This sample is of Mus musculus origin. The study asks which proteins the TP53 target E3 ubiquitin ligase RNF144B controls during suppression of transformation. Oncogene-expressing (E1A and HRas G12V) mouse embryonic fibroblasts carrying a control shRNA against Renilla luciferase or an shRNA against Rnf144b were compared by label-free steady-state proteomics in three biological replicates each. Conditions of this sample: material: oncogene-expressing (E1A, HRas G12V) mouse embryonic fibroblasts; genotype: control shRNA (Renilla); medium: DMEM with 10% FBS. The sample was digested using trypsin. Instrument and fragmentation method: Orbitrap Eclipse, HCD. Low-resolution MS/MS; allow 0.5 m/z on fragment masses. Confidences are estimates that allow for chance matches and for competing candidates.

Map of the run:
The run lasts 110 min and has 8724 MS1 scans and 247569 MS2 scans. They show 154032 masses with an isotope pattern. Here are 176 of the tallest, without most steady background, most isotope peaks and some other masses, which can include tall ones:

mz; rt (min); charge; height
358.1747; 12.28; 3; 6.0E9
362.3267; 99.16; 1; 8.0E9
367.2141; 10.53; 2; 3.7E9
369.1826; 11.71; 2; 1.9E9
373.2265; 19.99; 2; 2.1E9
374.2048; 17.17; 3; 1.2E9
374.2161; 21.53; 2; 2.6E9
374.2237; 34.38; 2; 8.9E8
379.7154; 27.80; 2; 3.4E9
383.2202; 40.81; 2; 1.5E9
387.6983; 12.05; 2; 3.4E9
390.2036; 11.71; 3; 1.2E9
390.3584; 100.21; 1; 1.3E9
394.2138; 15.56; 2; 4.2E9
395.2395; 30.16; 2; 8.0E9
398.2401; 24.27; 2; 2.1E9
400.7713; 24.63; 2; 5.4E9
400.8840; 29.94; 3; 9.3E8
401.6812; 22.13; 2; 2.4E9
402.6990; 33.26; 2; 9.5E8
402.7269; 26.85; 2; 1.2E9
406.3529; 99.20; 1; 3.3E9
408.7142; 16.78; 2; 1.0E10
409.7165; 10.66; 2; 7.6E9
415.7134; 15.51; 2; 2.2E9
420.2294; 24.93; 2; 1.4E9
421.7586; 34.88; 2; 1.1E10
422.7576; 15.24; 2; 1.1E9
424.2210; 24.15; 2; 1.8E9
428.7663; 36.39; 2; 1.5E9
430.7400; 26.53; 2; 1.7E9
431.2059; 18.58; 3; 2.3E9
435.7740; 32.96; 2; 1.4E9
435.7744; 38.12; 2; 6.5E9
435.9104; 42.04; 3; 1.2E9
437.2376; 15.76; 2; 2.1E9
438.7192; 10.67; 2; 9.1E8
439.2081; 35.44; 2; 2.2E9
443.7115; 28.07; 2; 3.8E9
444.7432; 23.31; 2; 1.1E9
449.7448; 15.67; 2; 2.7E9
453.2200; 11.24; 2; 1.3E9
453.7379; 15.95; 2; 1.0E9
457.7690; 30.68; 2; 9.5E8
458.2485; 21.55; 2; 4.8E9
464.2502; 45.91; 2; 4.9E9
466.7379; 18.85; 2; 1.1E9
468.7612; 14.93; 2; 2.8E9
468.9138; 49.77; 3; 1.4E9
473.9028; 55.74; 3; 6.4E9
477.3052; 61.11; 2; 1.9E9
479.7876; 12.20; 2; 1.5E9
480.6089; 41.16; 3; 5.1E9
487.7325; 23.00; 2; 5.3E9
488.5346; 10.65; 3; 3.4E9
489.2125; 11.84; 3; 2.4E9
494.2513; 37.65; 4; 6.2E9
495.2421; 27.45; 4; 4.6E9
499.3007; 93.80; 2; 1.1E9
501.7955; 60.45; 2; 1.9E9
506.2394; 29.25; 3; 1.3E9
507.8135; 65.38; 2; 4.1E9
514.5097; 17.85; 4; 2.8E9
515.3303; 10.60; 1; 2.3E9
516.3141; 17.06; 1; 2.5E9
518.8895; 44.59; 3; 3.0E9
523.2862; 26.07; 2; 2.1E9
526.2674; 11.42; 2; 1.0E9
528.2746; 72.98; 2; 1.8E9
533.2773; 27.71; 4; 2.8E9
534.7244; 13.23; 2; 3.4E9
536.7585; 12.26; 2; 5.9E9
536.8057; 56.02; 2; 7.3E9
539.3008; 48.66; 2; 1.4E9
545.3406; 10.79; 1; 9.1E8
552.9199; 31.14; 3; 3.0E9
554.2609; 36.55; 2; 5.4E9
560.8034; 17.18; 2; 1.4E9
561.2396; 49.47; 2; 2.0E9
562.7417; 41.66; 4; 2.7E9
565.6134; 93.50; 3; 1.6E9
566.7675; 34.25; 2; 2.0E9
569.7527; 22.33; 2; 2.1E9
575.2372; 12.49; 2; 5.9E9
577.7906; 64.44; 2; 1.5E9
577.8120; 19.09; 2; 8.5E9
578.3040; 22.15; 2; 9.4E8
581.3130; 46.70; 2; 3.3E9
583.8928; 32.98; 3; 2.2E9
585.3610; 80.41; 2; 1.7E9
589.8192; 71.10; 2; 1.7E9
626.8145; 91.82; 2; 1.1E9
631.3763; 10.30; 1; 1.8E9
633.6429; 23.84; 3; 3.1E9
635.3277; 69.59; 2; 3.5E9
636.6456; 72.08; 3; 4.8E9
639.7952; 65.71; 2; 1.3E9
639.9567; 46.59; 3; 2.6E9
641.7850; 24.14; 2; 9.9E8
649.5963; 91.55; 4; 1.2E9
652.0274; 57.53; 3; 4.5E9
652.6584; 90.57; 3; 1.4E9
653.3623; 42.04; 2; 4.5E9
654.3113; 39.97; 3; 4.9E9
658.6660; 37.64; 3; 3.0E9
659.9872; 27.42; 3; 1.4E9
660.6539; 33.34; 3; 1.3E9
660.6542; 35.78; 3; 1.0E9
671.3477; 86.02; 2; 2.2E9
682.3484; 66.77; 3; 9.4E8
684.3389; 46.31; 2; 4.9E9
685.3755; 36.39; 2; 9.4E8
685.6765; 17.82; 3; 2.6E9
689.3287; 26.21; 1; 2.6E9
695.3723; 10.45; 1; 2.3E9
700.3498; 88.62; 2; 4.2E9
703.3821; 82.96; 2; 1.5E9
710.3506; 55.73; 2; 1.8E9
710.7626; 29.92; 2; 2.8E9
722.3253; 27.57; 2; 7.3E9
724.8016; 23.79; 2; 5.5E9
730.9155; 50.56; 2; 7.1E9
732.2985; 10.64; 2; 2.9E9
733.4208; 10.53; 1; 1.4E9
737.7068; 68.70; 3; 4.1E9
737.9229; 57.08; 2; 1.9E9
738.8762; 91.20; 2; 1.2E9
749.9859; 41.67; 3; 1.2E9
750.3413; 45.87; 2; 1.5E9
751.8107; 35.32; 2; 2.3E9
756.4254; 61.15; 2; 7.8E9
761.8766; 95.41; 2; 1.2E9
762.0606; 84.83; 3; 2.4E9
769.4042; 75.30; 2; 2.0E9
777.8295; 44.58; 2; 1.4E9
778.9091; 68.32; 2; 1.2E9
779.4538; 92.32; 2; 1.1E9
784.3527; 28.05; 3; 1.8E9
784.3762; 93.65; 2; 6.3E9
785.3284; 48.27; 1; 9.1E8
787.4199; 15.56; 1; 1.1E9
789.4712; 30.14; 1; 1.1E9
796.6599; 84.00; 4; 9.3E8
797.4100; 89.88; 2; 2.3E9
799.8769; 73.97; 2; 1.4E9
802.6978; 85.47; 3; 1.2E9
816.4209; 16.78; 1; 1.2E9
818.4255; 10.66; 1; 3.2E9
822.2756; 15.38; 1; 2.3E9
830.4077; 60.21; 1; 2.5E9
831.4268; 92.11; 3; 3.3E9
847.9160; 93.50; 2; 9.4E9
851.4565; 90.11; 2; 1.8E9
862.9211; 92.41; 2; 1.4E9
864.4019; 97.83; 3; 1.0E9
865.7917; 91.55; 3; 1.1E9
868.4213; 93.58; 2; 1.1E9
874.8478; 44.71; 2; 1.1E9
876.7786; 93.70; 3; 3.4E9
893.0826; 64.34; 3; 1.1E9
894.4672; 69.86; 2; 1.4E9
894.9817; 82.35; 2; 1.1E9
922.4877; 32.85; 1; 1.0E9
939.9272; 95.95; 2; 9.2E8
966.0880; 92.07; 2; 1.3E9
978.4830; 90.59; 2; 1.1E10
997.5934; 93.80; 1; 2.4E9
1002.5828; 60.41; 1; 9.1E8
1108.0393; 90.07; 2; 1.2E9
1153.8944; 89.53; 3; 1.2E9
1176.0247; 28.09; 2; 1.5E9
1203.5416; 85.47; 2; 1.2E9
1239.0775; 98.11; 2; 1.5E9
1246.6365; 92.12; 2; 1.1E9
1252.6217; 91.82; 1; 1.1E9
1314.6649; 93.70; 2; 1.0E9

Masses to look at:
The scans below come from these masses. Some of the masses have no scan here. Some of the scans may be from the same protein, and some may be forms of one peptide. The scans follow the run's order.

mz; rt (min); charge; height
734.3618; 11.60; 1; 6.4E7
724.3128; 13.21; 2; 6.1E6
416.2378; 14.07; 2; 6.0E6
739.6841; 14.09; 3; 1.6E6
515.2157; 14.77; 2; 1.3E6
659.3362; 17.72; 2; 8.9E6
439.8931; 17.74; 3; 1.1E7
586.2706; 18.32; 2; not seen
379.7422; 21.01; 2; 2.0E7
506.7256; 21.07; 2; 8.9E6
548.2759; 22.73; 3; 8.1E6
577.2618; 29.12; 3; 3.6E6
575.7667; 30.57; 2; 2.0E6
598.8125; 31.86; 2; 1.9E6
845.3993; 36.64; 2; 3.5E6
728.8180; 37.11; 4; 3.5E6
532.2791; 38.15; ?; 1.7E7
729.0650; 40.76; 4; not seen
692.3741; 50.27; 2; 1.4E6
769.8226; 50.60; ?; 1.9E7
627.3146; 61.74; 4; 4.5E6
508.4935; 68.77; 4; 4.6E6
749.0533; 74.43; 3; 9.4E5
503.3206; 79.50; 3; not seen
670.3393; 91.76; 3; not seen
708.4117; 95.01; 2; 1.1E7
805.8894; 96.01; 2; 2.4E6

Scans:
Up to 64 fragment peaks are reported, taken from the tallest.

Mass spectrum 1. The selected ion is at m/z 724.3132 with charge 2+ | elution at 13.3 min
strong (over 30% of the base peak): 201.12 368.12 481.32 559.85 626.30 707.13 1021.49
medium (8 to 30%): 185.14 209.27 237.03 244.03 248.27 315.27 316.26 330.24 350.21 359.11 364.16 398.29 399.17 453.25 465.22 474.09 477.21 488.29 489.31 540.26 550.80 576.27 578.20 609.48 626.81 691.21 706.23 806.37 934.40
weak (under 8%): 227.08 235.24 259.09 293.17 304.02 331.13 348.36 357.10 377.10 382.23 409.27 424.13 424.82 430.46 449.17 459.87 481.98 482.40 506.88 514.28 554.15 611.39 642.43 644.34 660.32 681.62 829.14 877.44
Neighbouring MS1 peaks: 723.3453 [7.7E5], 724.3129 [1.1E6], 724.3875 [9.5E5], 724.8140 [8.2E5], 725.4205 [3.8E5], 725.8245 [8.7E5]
ID: AEEPSGADDSPSGTK (0.99)
Fragment ions: 559.85 -> y12++, 1021.49 -> y11+, 201.12 -> b2+, 934.40 -> y10+, 248.27 -> y2+, 806.37 -> y8+, 399.17 -> a4+, 576.27 -> y6+, 489.31 -> y5+, 550.80 -> y12-H2O++, 691.21 -> y7+, 330.24 -> b3+, 642.43 -> b7+, 514.28 -> b5+, 409.27 -> b4-H2O+, 877.44 -> y9+

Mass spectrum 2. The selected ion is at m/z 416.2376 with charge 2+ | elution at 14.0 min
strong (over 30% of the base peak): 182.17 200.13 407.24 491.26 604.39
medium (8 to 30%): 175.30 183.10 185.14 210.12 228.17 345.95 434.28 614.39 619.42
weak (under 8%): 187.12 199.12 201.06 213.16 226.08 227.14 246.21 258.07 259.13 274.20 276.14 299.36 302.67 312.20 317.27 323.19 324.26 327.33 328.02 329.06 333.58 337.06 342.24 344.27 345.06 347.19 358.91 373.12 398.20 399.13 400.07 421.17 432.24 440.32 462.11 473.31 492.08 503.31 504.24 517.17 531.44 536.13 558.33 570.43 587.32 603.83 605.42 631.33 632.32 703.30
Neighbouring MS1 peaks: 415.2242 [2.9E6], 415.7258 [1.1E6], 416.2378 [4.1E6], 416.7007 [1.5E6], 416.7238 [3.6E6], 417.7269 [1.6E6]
ID: QVLGSATR (0.99)
Fragment ions: 604.39 -> y6+, 491.26 -> y5+, 407.24 -> parent-H2O++, 200.13 -> a2+, 434.28 -> y4+, 210.12 -> b2-H2O+, 175.30 -> y1+, 228.17 -> b2+, 347.19 -> y3+, 398.20 -> b4+, 473.31 -> y5-H2O+, 259.13 -> y2-NH3+, 605.42 -> y6+ M+1, 323.19 -> b3-H2O+, 587.32 -> y6-NH3+, 276.14 -> y2+, 492.08 -> y5+ M+1

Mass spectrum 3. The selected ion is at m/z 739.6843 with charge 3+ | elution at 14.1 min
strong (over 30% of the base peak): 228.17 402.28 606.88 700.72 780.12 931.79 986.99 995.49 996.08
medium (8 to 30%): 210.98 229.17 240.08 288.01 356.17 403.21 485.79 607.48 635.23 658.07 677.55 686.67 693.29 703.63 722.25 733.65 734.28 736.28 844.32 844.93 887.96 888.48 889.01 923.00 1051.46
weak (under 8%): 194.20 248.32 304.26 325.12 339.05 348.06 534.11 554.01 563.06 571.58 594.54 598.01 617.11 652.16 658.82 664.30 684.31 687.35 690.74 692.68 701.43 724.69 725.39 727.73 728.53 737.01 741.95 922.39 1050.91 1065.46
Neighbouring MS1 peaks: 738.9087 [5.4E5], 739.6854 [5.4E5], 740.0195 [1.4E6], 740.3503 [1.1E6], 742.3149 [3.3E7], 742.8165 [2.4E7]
ID: VQQSSESSGN[Deamidated]SRPQAEAAPGTK (0.85); alternatively VQQSSESSGNSRPQ[Deamidated]AEAAPGTK (0.15)
Too few site-determining ions to place the modification firmly.
Fragment ions for the leading candidate: 931.79 -> y19++, 995.49 -> y20++, 228.17 -> b2+, 780.12 -> y16++, 402.28 -> y4+, 606.88 -> y12++, 887.96 -> y18++, 693.29 -> y14++, 210.98 -> b2-NH3+, 733.65 -> parent-H2O+++, 736.28 -> y15++, 844.32 -> y17++, 356.17 -> b3+, 403.21 -> y4+ M+1, 248.32 -> y2+

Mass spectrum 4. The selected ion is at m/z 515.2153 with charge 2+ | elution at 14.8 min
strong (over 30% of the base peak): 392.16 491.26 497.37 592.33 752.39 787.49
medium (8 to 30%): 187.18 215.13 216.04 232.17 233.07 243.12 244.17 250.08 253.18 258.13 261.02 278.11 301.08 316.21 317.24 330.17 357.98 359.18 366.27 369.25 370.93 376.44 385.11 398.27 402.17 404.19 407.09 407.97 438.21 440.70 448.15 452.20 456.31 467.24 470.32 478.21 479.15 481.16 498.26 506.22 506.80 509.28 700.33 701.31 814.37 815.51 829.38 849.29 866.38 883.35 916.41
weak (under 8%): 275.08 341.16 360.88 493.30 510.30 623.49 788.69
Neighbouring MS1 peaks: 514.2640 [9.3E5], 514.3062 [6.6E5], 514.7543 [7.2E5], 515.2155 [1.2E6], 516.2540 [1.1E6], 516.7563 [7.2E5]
ID: YNC[Carbamidomethyl]TVC[Carbamidomethyl]GR (0.99)
Fragment ions: 752.39 -> y6+, 592.33 -> y5+, 491.26 -> y4+, 392.16 -> y3+, 866.38 -> y7+, 278.11 -> b2+, 506.22 -> parent-H2O++, 215.13 -> y2-NH3+, 261.02 -> b2-NH3+, 232.17 -> y2+, 438.21 -> b3+, 250.08 -> a2+

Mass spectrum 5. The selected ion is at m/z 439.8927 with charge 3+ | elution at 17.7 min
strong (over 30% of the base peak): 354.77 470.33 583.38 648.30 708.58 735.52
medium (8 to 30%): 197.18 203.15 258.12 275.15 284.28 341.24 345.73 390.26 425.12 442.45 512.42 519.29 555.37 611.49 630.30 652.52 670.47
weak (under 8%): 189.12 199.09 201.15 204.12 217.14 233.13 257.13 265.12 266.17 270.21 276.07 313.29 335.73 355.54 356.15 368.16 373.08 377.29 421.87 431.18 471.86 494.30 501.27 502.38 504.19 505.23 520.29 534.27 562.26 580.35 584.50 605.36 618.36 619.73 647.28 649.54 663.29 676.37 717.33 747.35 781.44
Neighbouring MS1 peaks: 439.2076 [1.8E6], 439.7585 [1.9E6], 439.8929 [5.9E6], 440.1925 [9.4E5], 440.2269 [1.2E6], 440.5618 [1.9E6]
ID: RIAELSEEDQK (0.99)
Fragment ions: 470.33 -> b4+, 735.52 -> y6+, 648.30 -> y5+, 583.38 -> b5+, 519.29 -> y4+, 258.12 -> y2-NH3+, 341.24 -> b3+, 275.15 -> y2+, 390.26 -> y3+, 630.30 -> y5-H2O+, 425.12 -> y7++, 670.47 -> b6+, 501.27 -> y4-H2O+, 781.44 -> b7-H2O+, 270.21 -> b2+, 368.16 -> y6++, 520.29 -> y4+ M+1, 335.73 -> b6++, 584.50 -> b5+ M+1, 313.29 -> a3+

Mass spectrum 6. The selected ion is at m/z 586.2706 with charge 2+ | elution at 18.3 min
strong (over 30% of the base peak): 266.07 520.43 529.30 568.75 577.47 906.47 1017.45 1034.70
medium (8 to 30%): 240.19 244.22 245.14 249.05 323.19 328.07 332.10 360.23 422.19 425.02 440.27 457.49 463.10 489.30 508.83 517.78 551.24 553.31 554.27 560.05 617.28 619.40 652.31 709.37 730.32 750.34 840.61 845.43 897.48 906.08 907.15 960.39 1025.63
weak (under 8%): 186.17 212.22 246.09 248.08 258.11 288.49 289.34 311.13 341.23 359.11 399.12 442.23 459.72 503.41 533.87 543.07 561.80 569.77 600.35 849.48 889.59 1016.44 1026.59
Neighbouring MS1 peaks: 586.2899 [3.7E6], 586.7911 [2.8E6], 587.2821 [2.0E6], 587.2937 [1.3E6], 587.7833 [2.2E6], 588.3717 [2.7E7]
ID: NPDDLQEANR (0.99)
Fragment ions: 577.47 -> parent-H2O++, 520.43 -> y9-H2O++, 529.30 -> y9++, 617.28 -> y5+, 960.39 -> y8+, 845.43 -> y7+, 489.30 -> y4+, 360.23 -> y3+, 730.32 -> y6+, 425.02 -> b4-NH3+, 442.23 -> b4+, 289.34 -> y2+, 212.22 -> b2+, 600.35 -> y5-NH3+

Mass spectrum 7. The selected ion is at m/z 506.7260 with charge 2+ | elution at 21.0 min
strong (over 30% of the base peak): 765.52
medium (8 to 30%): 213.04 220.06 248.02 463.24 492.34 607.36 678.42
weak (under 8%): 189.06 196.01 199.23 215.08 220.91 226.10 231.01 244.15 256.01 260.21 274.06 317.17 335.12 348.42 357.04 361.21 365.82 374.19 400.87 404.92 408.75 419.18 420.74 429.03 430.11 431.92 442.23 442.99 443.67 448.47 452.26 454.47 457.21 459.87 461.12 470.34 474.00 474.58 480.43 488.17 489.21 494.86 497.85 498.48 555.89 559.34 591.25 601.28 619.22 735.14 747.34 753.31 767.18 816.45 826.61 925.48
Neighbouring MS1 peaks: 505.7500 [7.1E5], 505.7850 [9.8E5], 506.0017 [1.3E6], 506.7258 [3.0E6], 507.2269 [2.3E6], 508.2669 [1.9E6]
ID: SC[Carbamidomethyl]SADMTIK (0.99)
Fragment ions: 765.52 -> y7+, 248.02 -> b2+, 678.42 -> y6+, 463.24 -> y8++, 220.06 -> a2+, 492.34 -> y4+, 607.36 -> y5+, 260.21 -> y2+, 747.34 -> y7-H2O+, 497.85 -> parent-H2O++, 361.21 -> y3+, 753.31 -> b7+

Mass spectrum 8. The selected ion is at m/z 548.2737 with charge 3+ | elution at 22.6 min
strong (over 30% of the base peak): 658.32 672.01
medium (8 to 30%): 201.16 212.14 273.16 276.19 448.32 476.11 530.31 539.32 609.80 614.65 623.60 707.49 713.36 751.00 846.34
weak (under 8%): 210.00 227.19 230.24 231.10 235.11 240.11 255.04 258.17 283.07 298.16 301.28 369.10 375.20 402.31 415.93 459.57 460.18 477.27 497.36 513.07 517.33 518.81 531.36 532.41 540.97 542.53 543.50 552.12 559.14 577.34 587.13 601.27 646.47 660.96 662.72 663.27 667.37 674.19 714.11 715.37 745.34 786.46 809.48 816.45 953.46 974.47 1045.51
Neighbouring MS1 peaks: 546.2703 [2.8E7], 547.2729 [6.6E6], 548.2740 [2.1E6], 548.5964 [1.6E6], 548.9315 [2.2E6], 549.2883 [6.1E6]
ID: AASAPEAAQAEEDRVK (0.99)
Fragment ions: 672.01 -> y12++, 751.00 -> y14++, 448.32 -> y12+++, 212.14 -> b3-H2O+, 614.65 -> y11-H2O++ or y11-NH3++, 707.49 -> y13++, 623.60 -> y11++, 273.16 -> a4+, 846.34 -> y7+, 402.31 -> y3+, 230.24 -> b3+, 974.47 -> y8+, 786.46 -> y15++, 1045.51 -> y9+, 646.47 -> y5+, 301.28 -> b4+, 517.33 -> y4+

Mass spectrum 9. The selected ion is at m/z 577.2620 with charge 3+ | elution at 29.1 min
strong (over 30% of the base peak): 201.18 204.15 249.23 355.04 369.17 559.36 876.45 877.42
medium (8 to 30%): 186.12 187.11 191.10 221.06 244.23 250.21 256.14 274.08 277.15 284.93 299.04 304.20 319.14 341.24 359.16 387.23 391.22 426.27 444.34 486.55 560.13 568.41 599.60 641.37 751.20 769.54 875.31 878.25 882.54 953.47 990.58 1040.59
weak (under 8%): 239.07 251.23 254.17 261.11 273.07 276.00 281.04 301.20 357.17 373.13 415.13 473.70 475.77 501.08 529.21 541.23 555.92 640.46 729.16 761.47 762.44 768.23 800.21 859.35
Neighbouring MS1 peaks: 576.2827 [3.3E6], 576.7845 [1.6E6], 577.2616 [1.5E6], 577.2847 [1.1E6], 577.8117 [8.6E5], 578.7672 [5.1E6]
ID: DQEQVEAEGESSAPPR at M+1 (0.35)
Fragment ions: 355.04 -> b3-H2O+, 369.17 -> y3+, 244.23 -> b2+, 254.17 -> y2-H2O+, 373.13 -> b3+

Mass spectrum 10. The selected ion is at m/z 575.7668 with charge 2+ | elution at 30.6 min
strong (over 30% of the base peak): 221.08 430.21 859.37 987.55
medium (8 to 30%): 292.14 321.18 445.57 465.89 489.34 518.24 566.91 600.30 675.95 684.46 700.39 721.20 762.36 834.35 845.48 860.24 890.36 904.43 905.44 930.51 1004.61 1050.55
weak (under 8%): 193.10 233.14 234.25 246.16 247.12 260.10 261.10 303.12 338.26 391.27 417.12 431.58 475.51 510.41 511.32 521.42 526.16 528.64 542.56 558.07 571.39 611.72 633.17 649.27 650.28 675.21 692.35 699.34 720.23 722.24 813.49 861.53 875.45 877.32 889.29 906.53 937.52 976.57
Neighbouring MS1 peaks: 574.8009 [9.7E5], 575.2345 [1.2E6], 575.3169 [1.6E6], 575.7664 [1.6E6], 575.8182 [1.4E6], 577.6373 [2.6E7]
ID: YGAPEDEELK (0.99)
Fragment ions: 859.37 -> y7+, 430.21 -> y7++, 221.08 -> b2+, 987.55 -> y9+, 566.91 -> parent-H2O++, 292.14 -> b3+, 465.89 -> y8++, 860.24 -> y7+ M+1, 930.51 -> y8+, 762.36 -> y6+, 518.24 -> b5+ or y4+, 260.10 -> y2+, 193.10 -> a2+

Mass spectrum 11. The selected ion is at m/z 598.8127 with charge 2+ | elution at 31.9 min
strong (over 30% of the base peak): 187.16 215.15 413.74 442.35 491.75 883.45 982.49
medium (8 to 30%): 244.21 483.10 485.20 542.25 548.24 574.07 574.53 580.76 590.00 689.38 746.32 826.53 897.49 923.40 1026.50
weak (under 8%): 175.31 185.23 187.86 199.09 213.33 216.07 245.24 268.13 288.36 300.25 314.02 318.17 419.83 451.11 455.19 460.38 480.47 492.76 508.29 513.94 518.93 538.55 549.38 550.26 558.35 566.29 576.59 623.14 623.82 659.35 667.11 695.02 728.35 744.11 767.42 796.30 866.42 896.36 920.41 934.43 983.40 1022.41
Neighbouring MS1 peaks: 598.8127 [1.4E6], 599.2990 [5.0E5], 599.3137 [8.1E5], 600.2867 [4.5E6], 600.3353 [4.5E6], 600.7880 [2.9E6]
ID: TLVGHDNWVR (0.99)
Fragment ions: 883.45 -> y7+, 491.75 -> y8++, 982.49 -> y8+, 187.16 -> a2+, 215.15 -> b2+, 442.35 -> y7++ or y3-H2O+, 413.74 -> y6++, 590.00 -> parent-H2O++, 689.38 -> y5+, 826.53 -> y6+, 548.24 -> y9++, 923.40 -> b8+, 983.40 -> y8+ M+1, 508.29 -> b5+, 460.38 -> y3+, 866.42 -> y7-NH3+

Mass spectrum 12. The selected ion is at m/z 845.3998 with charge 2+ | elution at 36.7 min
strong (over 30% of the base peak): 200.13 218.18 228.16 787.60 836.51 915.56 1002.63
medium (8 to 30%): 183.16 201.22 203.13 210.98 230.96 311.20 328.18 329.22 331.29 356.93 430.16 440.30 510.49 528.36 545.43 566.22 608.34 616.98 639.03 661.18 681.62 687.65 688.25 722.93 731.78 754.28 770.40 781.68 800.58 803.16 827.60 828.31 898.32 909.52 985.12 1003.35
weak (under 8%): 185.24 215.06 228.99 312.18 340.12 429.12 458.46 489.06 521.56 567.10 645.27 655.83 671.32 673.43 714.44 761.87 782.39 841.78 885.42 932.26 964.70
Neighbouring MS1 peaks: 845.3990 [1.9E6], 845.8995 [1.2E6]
ID: NLTEDN[Deamidated]SQNQDVIAK (0.95)
Fragment ions: 200.13 -> a2+, 228.16 -> b2+, 218.18 -> y2+, 1002.63 -> y9+, 915.56 -> y8+, 836.51 -> parent-H2O++, 787.60 -> y7+, 329.22 -> b3+, 331.29 -> y3+, 440.30 -> b4-H2O+, 545.43 -> y5+, 688.25 -> b6+, 616.98 -> y11++, 311.20 -> b3-H2O+, 681.62 -> y12++, 528.36 -> y5-NH3+, 885.42 -> b8-H2O+, 671.32 -> b6-NH3+, 673.43 -> y6+

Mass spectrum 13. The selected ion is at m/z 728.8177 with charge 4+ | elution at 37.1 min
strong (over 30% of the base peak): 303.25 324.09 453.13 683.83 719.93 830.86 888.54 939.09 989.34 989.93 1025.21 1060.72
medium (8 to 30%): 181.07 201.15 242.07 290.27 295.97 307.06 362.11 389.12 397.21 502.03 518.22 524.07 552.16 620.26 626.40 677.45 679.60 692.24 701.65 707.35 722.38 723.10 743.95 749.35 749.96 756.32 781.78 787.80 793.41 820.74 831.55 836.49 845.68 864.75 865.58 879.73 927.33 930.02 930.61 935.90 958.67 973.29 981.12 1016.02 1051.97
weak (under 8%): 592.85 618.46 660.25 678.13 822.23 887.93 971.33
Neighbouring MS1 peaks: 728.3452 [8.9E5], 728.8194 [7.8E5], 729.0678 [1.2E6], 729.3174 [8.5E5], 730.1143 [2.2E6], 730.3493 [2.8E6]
ID: YC[Carbamidomethyl]EVLGAAATTDYNNNHEGREEDQR (0.99)
Fragment ions: 1025.21 -> y17++, 939.09 -> y15++, 888.54 -> y14++, 989.34 -> y16++, 303.25 -> y2+, 453.13 -> b3+, 830.86 -> y13++, 1060.72 -> y18++, 683.83 -> y17+++, 324.09 -> b2+, 793.41 -> b7+, 749.35 -> y12++, 552.16 -> b4+, 722.38 -> b6+, 660.25 -> y16+++, 592.85 -> y14+++

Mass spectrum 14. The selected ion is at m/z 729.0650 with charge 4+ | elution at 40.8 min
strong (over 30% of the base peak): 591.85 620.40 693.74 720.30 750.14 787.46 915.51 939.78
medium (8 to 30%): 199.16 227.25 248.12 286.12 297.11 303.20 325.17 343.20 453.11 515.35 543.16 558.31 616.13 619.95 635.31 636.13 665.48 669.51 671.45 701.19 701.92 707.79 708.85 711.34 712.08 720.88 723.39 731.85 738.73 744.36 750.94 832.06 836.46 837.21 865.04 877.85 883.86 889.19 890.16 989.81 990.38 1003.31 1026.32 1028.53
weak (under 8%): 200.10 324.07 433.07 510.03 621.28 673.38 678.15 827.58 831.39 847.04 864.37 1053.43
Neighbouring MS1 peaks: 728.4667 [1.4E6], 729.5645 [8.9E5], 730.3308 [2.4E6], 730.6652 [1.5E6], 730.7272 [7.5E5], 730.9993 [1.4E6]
ID: YC[Carbamidomethyl]EVLGAAATTDYNN[Deamidated]NHEGREEDQR (0.40); alternatively YC[Carbamidomethyl]EVLGAAATTDYN[Deamidated]NNHEGREEDQR (0.35); alternatively YC[Carbamidomethyl]EVLGAAATTDYNNN[Deamidated]HEGREEDQR (0.10)
Too few site-determining ions to place the modification firmly.
Fragment ions for the leading candidate: 750.14 -> y12++ or y20+++, 889.19 -> y7+, 303.20 -> y2+, 635.31 -> y10++, 832.06 -> y6+, 453.11 -> b3+, 989.81 -> y16++, 890.16 -> y7+ M+1, 831.39 -> y13++, 864.37 -> b8+, 324.07 -> b2+

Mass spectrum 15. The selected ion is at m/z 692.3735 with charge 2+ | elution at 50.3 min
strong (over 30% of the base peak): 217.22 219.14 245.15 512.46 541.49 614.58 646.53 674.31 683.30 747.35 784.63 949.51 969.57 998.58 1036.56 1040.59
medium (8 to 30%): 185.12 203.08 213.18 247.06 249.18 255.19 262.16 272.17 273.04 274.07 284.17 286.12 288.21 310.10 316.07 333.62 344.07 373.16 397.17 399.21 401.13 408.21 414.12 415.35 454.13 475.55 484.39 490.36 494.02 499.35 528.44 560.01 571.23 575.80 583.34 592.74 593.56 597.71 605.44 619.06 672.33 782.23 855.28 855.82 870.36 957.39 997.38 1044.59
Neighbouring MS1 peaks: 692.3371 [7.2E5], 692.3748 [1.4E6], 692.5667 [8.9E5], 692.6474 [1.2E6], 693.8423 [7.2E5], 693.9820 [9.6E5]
ID: IMVANANEPGVLR (0.95)
Fragment ions: 1040.59 -> y10+, 245.15 -> b2+, 969.57 -> y9+, 541.49 -> y5+, 784.63 -> y7+, 217.22 -> a2+, 683.30 -> parent-H2O++, 415.35 -> b4+, 583.34 -> b6-NH3+, 288.21 -> y2+

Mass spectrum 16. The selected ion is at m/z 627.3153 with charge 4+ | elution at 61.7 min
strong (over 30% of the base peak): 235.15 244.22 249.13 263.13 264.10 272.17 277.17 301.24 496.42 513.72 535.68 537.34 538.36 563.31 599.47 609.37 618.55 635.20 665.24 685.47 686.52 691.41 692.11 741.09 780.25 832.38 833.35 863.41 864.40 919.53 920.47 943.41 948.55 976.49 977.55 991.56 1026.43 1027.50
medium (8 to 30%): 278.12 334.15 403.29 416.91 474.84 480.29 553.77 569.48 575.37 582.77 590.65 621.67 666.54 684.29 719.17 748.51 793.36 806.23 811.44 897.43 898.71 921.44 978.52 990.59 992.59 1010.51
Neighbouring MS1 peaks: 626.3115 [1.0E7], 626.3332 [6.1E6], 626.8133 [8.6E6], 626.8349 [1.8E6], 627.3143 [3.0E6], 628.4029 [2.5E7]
ID: ALHAC[Carbamidomethyl]ASGEEVLAQYLQQQHPR (0.90)
Fragment ions: 1026.43 -> b10+, 977.55 -> y17++, 599.47 -> y15+++ or y9++, 513.72 -> b10++, 691.41 -> y11++, 537.34 -> y4+, 741.09 -> y12++, 665.24 -> y5+, 277.17 -> b5++, 272.17 -> y2+, 1027.50 -> b10+ M+1, 563.31 -> b11++, 898.71 -> y15++, 897.43 -> b9+, 719.17 -> b14++, 793.36 -> y6+

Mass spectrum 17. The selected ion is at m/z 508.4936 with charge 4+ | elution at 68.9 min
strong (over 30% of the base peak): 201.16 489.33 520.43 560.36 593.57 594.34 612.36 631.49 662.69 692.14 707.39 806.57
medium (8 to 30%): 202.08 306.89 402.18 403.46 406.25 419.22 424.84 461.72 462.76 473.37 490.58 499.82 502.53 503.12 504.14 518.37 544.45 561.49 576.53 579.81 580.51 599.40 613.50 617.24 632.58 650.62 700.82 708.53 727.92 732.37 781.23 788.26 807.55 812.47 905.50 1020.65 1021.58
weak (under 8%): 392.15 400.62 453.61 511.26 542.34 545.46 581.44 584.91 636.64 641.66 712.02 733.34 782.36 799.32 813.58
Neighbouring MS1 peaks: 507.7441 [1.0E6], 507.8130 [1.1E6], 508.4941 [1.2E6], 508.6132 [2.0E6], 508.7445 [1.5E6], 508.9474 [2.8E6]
ID: DDDRN[Deamidated]GHIDFITAASNLR (0.85)
Fragment ions: 520.43 -> b9++, 489.33 -> y4+, 560.36 -> y5+, 593.57 -> b10++, 806.57 -> b15-H2O++, 631.49 -> y6+, 650.62 -> b11++, 700.82 -> b12++, 561.49 -> y5+ M+1, 402.18 -> y3+, 462.76 -> b8++, 732.37 -> y7+, 406.25 -> b7++, 617.24 -> b5+, 632.58 -> y6+ M+1, 511.26 -> b9-H2O++, 542.34 -> y5-H2O+, 733.34 -> y7+ M+1, 584.91 -> b10-H2O++

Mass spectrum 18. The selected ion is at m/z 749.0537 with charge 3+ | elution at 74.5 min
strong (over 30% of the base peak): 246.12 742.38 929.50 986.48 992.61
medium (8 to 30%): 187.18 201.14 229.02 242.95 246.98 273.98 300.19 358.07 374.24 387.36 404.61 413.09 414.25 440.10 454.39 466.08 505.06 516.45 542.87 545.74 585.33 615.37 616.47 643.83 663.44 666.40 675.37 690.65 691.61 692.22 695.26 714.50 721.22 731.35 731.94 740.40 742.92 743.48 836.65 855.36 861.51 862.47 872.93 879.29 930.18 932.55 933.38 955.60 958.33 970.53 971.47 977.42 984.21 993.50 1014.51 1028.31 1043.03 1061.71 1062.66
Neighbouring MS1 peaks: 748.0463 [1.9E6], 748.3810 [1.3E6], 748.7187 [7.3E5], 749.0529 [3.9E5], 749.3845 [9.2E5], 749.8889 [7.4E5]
ID: C[Carbamidomethyl]LLNTSNHSGVEAFVIQNIK at M+1 (0.98)
Fragment ions: 986.48 -> y18++, 246.12 -> a2+, 992.61 -> b18++, 929.50 -> y17++, 742.92 -> parent-H2O+++, 714.50 -> y6+, 615.37 -> y5+, 932.55 -> y8+, 387.36 -> b3+, 1061.71 -> y9+, 585.33 -> b5-NH3+, 374.24 -> y3+, 1062.66 -> y9+ M+1, 861.51 -> y7+, 542.87 -> b10++

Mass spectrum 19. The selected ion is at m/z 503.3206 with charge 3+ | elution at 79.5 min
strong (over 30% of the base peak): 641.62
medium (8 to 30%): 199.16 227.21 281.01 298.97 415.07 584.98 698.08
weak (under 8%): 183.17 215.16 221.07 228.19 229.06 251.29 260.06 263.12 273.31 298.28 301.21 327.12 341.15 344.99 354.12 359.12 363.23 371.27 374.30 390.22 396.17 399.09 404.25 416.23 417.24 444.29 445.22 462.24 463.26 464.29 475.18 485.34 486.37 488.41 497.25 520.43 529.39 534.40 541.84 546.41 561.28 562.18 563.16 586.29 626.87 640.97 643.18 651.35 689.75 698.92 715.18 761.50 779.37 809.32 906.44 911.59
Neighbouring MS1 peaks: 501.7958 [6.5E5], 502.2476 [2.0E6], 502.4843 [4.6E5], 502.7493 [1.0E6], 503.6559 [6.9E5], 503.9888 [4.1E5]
ID: LLITRPVWLQLR (0.99)
Fragment ions: 641.62 -> y10++, 698.08 -> y11++, 584.98 -> y9++, 199.16 -> a2+, 227.21 -> b2+, 911.59 -> y7+, 534.40 -> y8++, 529.39 -> y4+

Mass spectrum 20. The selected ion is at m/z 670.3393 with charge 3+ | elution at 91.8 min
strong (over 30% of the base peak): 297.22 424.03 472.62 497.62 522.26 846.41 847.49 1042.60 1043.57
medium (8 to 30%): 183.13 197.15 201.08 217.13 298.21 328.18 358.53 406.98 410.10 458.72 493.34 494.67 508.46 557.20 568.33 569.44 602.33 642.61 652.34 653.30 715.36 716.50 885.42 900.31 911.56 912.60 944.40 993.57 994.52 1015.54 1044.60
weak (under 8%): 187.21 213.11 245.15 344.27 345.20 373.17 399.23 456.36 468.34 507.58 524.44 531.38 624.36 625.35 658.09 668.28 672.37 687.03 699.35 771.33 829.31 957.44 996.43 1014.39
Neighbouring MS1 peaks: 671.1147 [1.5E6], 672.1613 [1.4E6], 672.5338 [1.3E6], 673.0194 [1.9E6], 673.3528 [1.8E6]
ID: LSLELFGRVFMEDVGAEP (0.99)
Fragment ions: 847.49 -> y8+, 472.62 -> y5+, 508.46 -> b9++, 716.50 -> y7+, 1015.54 -> b9+, 183.13 -> b2-H2O+, 201.08 -> b2+, 625.35 -> y11++, 245.15 -> y2+, 373.17 -> y4+

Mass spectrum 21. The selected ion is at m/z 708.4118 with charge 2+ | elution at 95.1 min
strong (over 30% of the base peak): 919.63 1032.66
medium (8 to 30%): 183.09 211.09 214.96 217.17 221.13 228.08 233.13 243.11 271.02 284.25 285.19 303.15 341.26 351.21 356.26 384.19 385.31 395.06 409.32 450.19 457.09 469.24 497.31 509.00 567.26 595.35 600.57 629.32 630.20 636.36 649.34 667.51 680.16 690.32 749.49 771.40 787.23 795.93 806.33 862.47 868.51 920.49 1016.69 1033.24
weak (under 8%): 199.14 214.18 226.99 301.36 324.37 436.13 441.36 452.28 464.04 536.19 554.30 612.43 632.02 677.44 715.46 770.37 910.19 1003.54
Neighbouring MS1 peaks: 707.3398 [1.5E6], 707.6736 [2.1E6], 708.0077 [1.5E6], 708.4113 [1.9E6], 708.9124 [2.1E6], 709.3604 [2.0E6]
ID: GIGGVLGLLWFQR (0.99)
Fragment ions: 919.63 -> y7+, 1032.66 -> y8+, 749.49 -> y5+, 636.36 -> y4+, 862.47 -> y6+, 384.19 -> b5+, 356.26 -> a5+, 450.19 -> y3+, 920.49 -> y7+ M+1, 680.16 -> y12++, 649.34 -> b8-H2O+, 303.15 -> y2+, 497.31 -> b6+, 667.51 -> b8+, 228.08 -> b3+, 536.19 -> b7-H2O+, 554.30 -> b7+

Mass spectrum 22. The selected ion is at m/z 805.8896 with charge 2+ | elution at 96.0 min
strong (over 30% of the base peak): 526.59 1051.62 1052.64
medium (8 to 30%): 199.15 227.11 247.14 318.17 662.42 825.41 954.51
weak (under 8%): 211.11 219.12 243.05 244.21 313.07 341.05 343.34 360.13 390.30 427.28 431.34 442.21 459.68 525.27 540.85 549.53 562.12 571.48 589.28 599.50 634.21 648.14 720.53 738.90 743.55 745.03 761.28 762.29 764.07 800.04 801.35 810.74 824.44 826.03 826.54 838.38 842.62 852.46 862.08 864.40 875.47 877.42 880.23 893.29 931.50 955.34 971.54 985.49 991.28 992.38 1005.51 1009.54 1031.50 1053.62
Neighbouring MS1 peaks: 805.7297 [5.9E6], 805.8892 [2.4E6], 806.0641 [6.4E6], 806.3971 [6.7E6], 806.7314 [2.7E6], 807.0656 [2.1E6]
ID: ENVVFFQQGMLPAM (0.90)
Fragment ions: 318.17 -> y3+, 227.11 -> b2-NH3+, 589.28 -> b5+, 875.47 -> y8+, 244.21 -> b2+, 1005.51 -> y9-NH3+, 442.21 -> b4+, 864.40 -> b7+, 1031.50 -> b9-H2O+, 431.34 -> y4+

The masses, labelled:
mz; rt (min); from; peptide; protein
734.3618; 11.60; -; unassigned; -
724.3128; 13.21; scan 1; AEEPSGADDSPSGTK; Zc3h11a
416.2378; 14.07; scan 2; QVLGSATR; Uap1
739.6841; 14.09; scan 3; VQQSSESSGN[Deamidated]SRPQAEAAPGTK (site uncertain); Zc3h11a
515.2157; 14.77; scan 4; YNC[Carbamidomethyl]TVC[Carbamidomethyl]GR; Polr1b
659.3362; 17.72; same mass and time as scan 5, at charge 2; RIAELSEEDQK; Gtpbp4
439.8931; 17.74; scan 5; RIAELSEEDQK; Gtpbp4
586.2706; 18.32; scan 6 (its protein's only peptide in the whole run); NPDDLQEANR; Gga3 (rests on one peptide)
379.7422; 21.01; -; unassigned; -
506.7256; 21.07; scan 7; SC[Carbamidomethyl]SADMTIK; Pafah1b1
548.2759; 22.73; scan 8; AASAPEAAQAEEDRVK; Tdp2
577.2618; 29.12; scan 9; DQEQVEAEGESSAPPR at M+1 (only a guess); Dda1, if the peptide is right
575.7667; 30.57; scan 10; YGAPEDEELK; Tbce
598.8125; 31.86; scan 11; TLVGHDNWVR; Pafah1b1
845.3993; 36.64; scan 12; NLTEDN[Deamidated]SQNQDVIAK; Atxn10
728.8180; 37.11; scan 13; YC[Carbamidomethyl]EVLGAAATTDYNNNHEGREEDQR; Bag6
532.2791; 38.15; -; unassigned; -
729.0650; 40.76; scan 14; YC[Carbamidomethyl]EVLGAAATTDYNN[Deamidated]NHEGREEDQR (site uncertain); Bag6
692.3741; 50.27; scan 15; IMVANANEPGVLR; Clgn
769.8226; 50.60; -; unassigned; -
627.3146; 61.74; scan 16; ALHAC[Carbamidomethyl]ASGEEVLAQYLQQQHPR; Msto1
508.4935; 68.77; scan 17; DDDRN[Deamidated]GHIDFITAASNLR; Uba6
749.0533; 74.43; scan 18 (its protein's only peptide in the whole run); C[Carbamidomethyl]LLNTSNHSGVEAFVIQNIK at M+1; Glmn (rests on one peptide)
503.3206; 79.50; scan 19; LLITRPVWLQLR; Rin1
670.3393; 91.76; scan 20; LSLELFGRVFMEDVGAEP; Ubr5
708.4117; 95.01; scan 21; GIGGVLGLLWFQR; Acly
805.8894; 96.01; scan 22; ENVVFFQQGMLPAM; Uap1

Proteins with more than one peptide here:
- Scans 1 and 3: 2 peptides of Zinc finger CCCH domain-containing protein 11A (Zc3h11a, Q6NZF1). These scans cover residues 358-372 and 461-482 of its 792 residues.
- Scans 2 and 22: 2 peptides of UDP-N-acetylhexosamine pyrophosphorylase (Uap1, Q91YN5). These scans cover residues 75-82 and 189-202 of its 522 residues.
- Scans 7 and 11: 2 peptides of Platelet-activating factor acetylhydrolase IB subunit beta (Pafah1b1, P63005). These scans cover residues 167-175 and 333-342 of its 410 residues.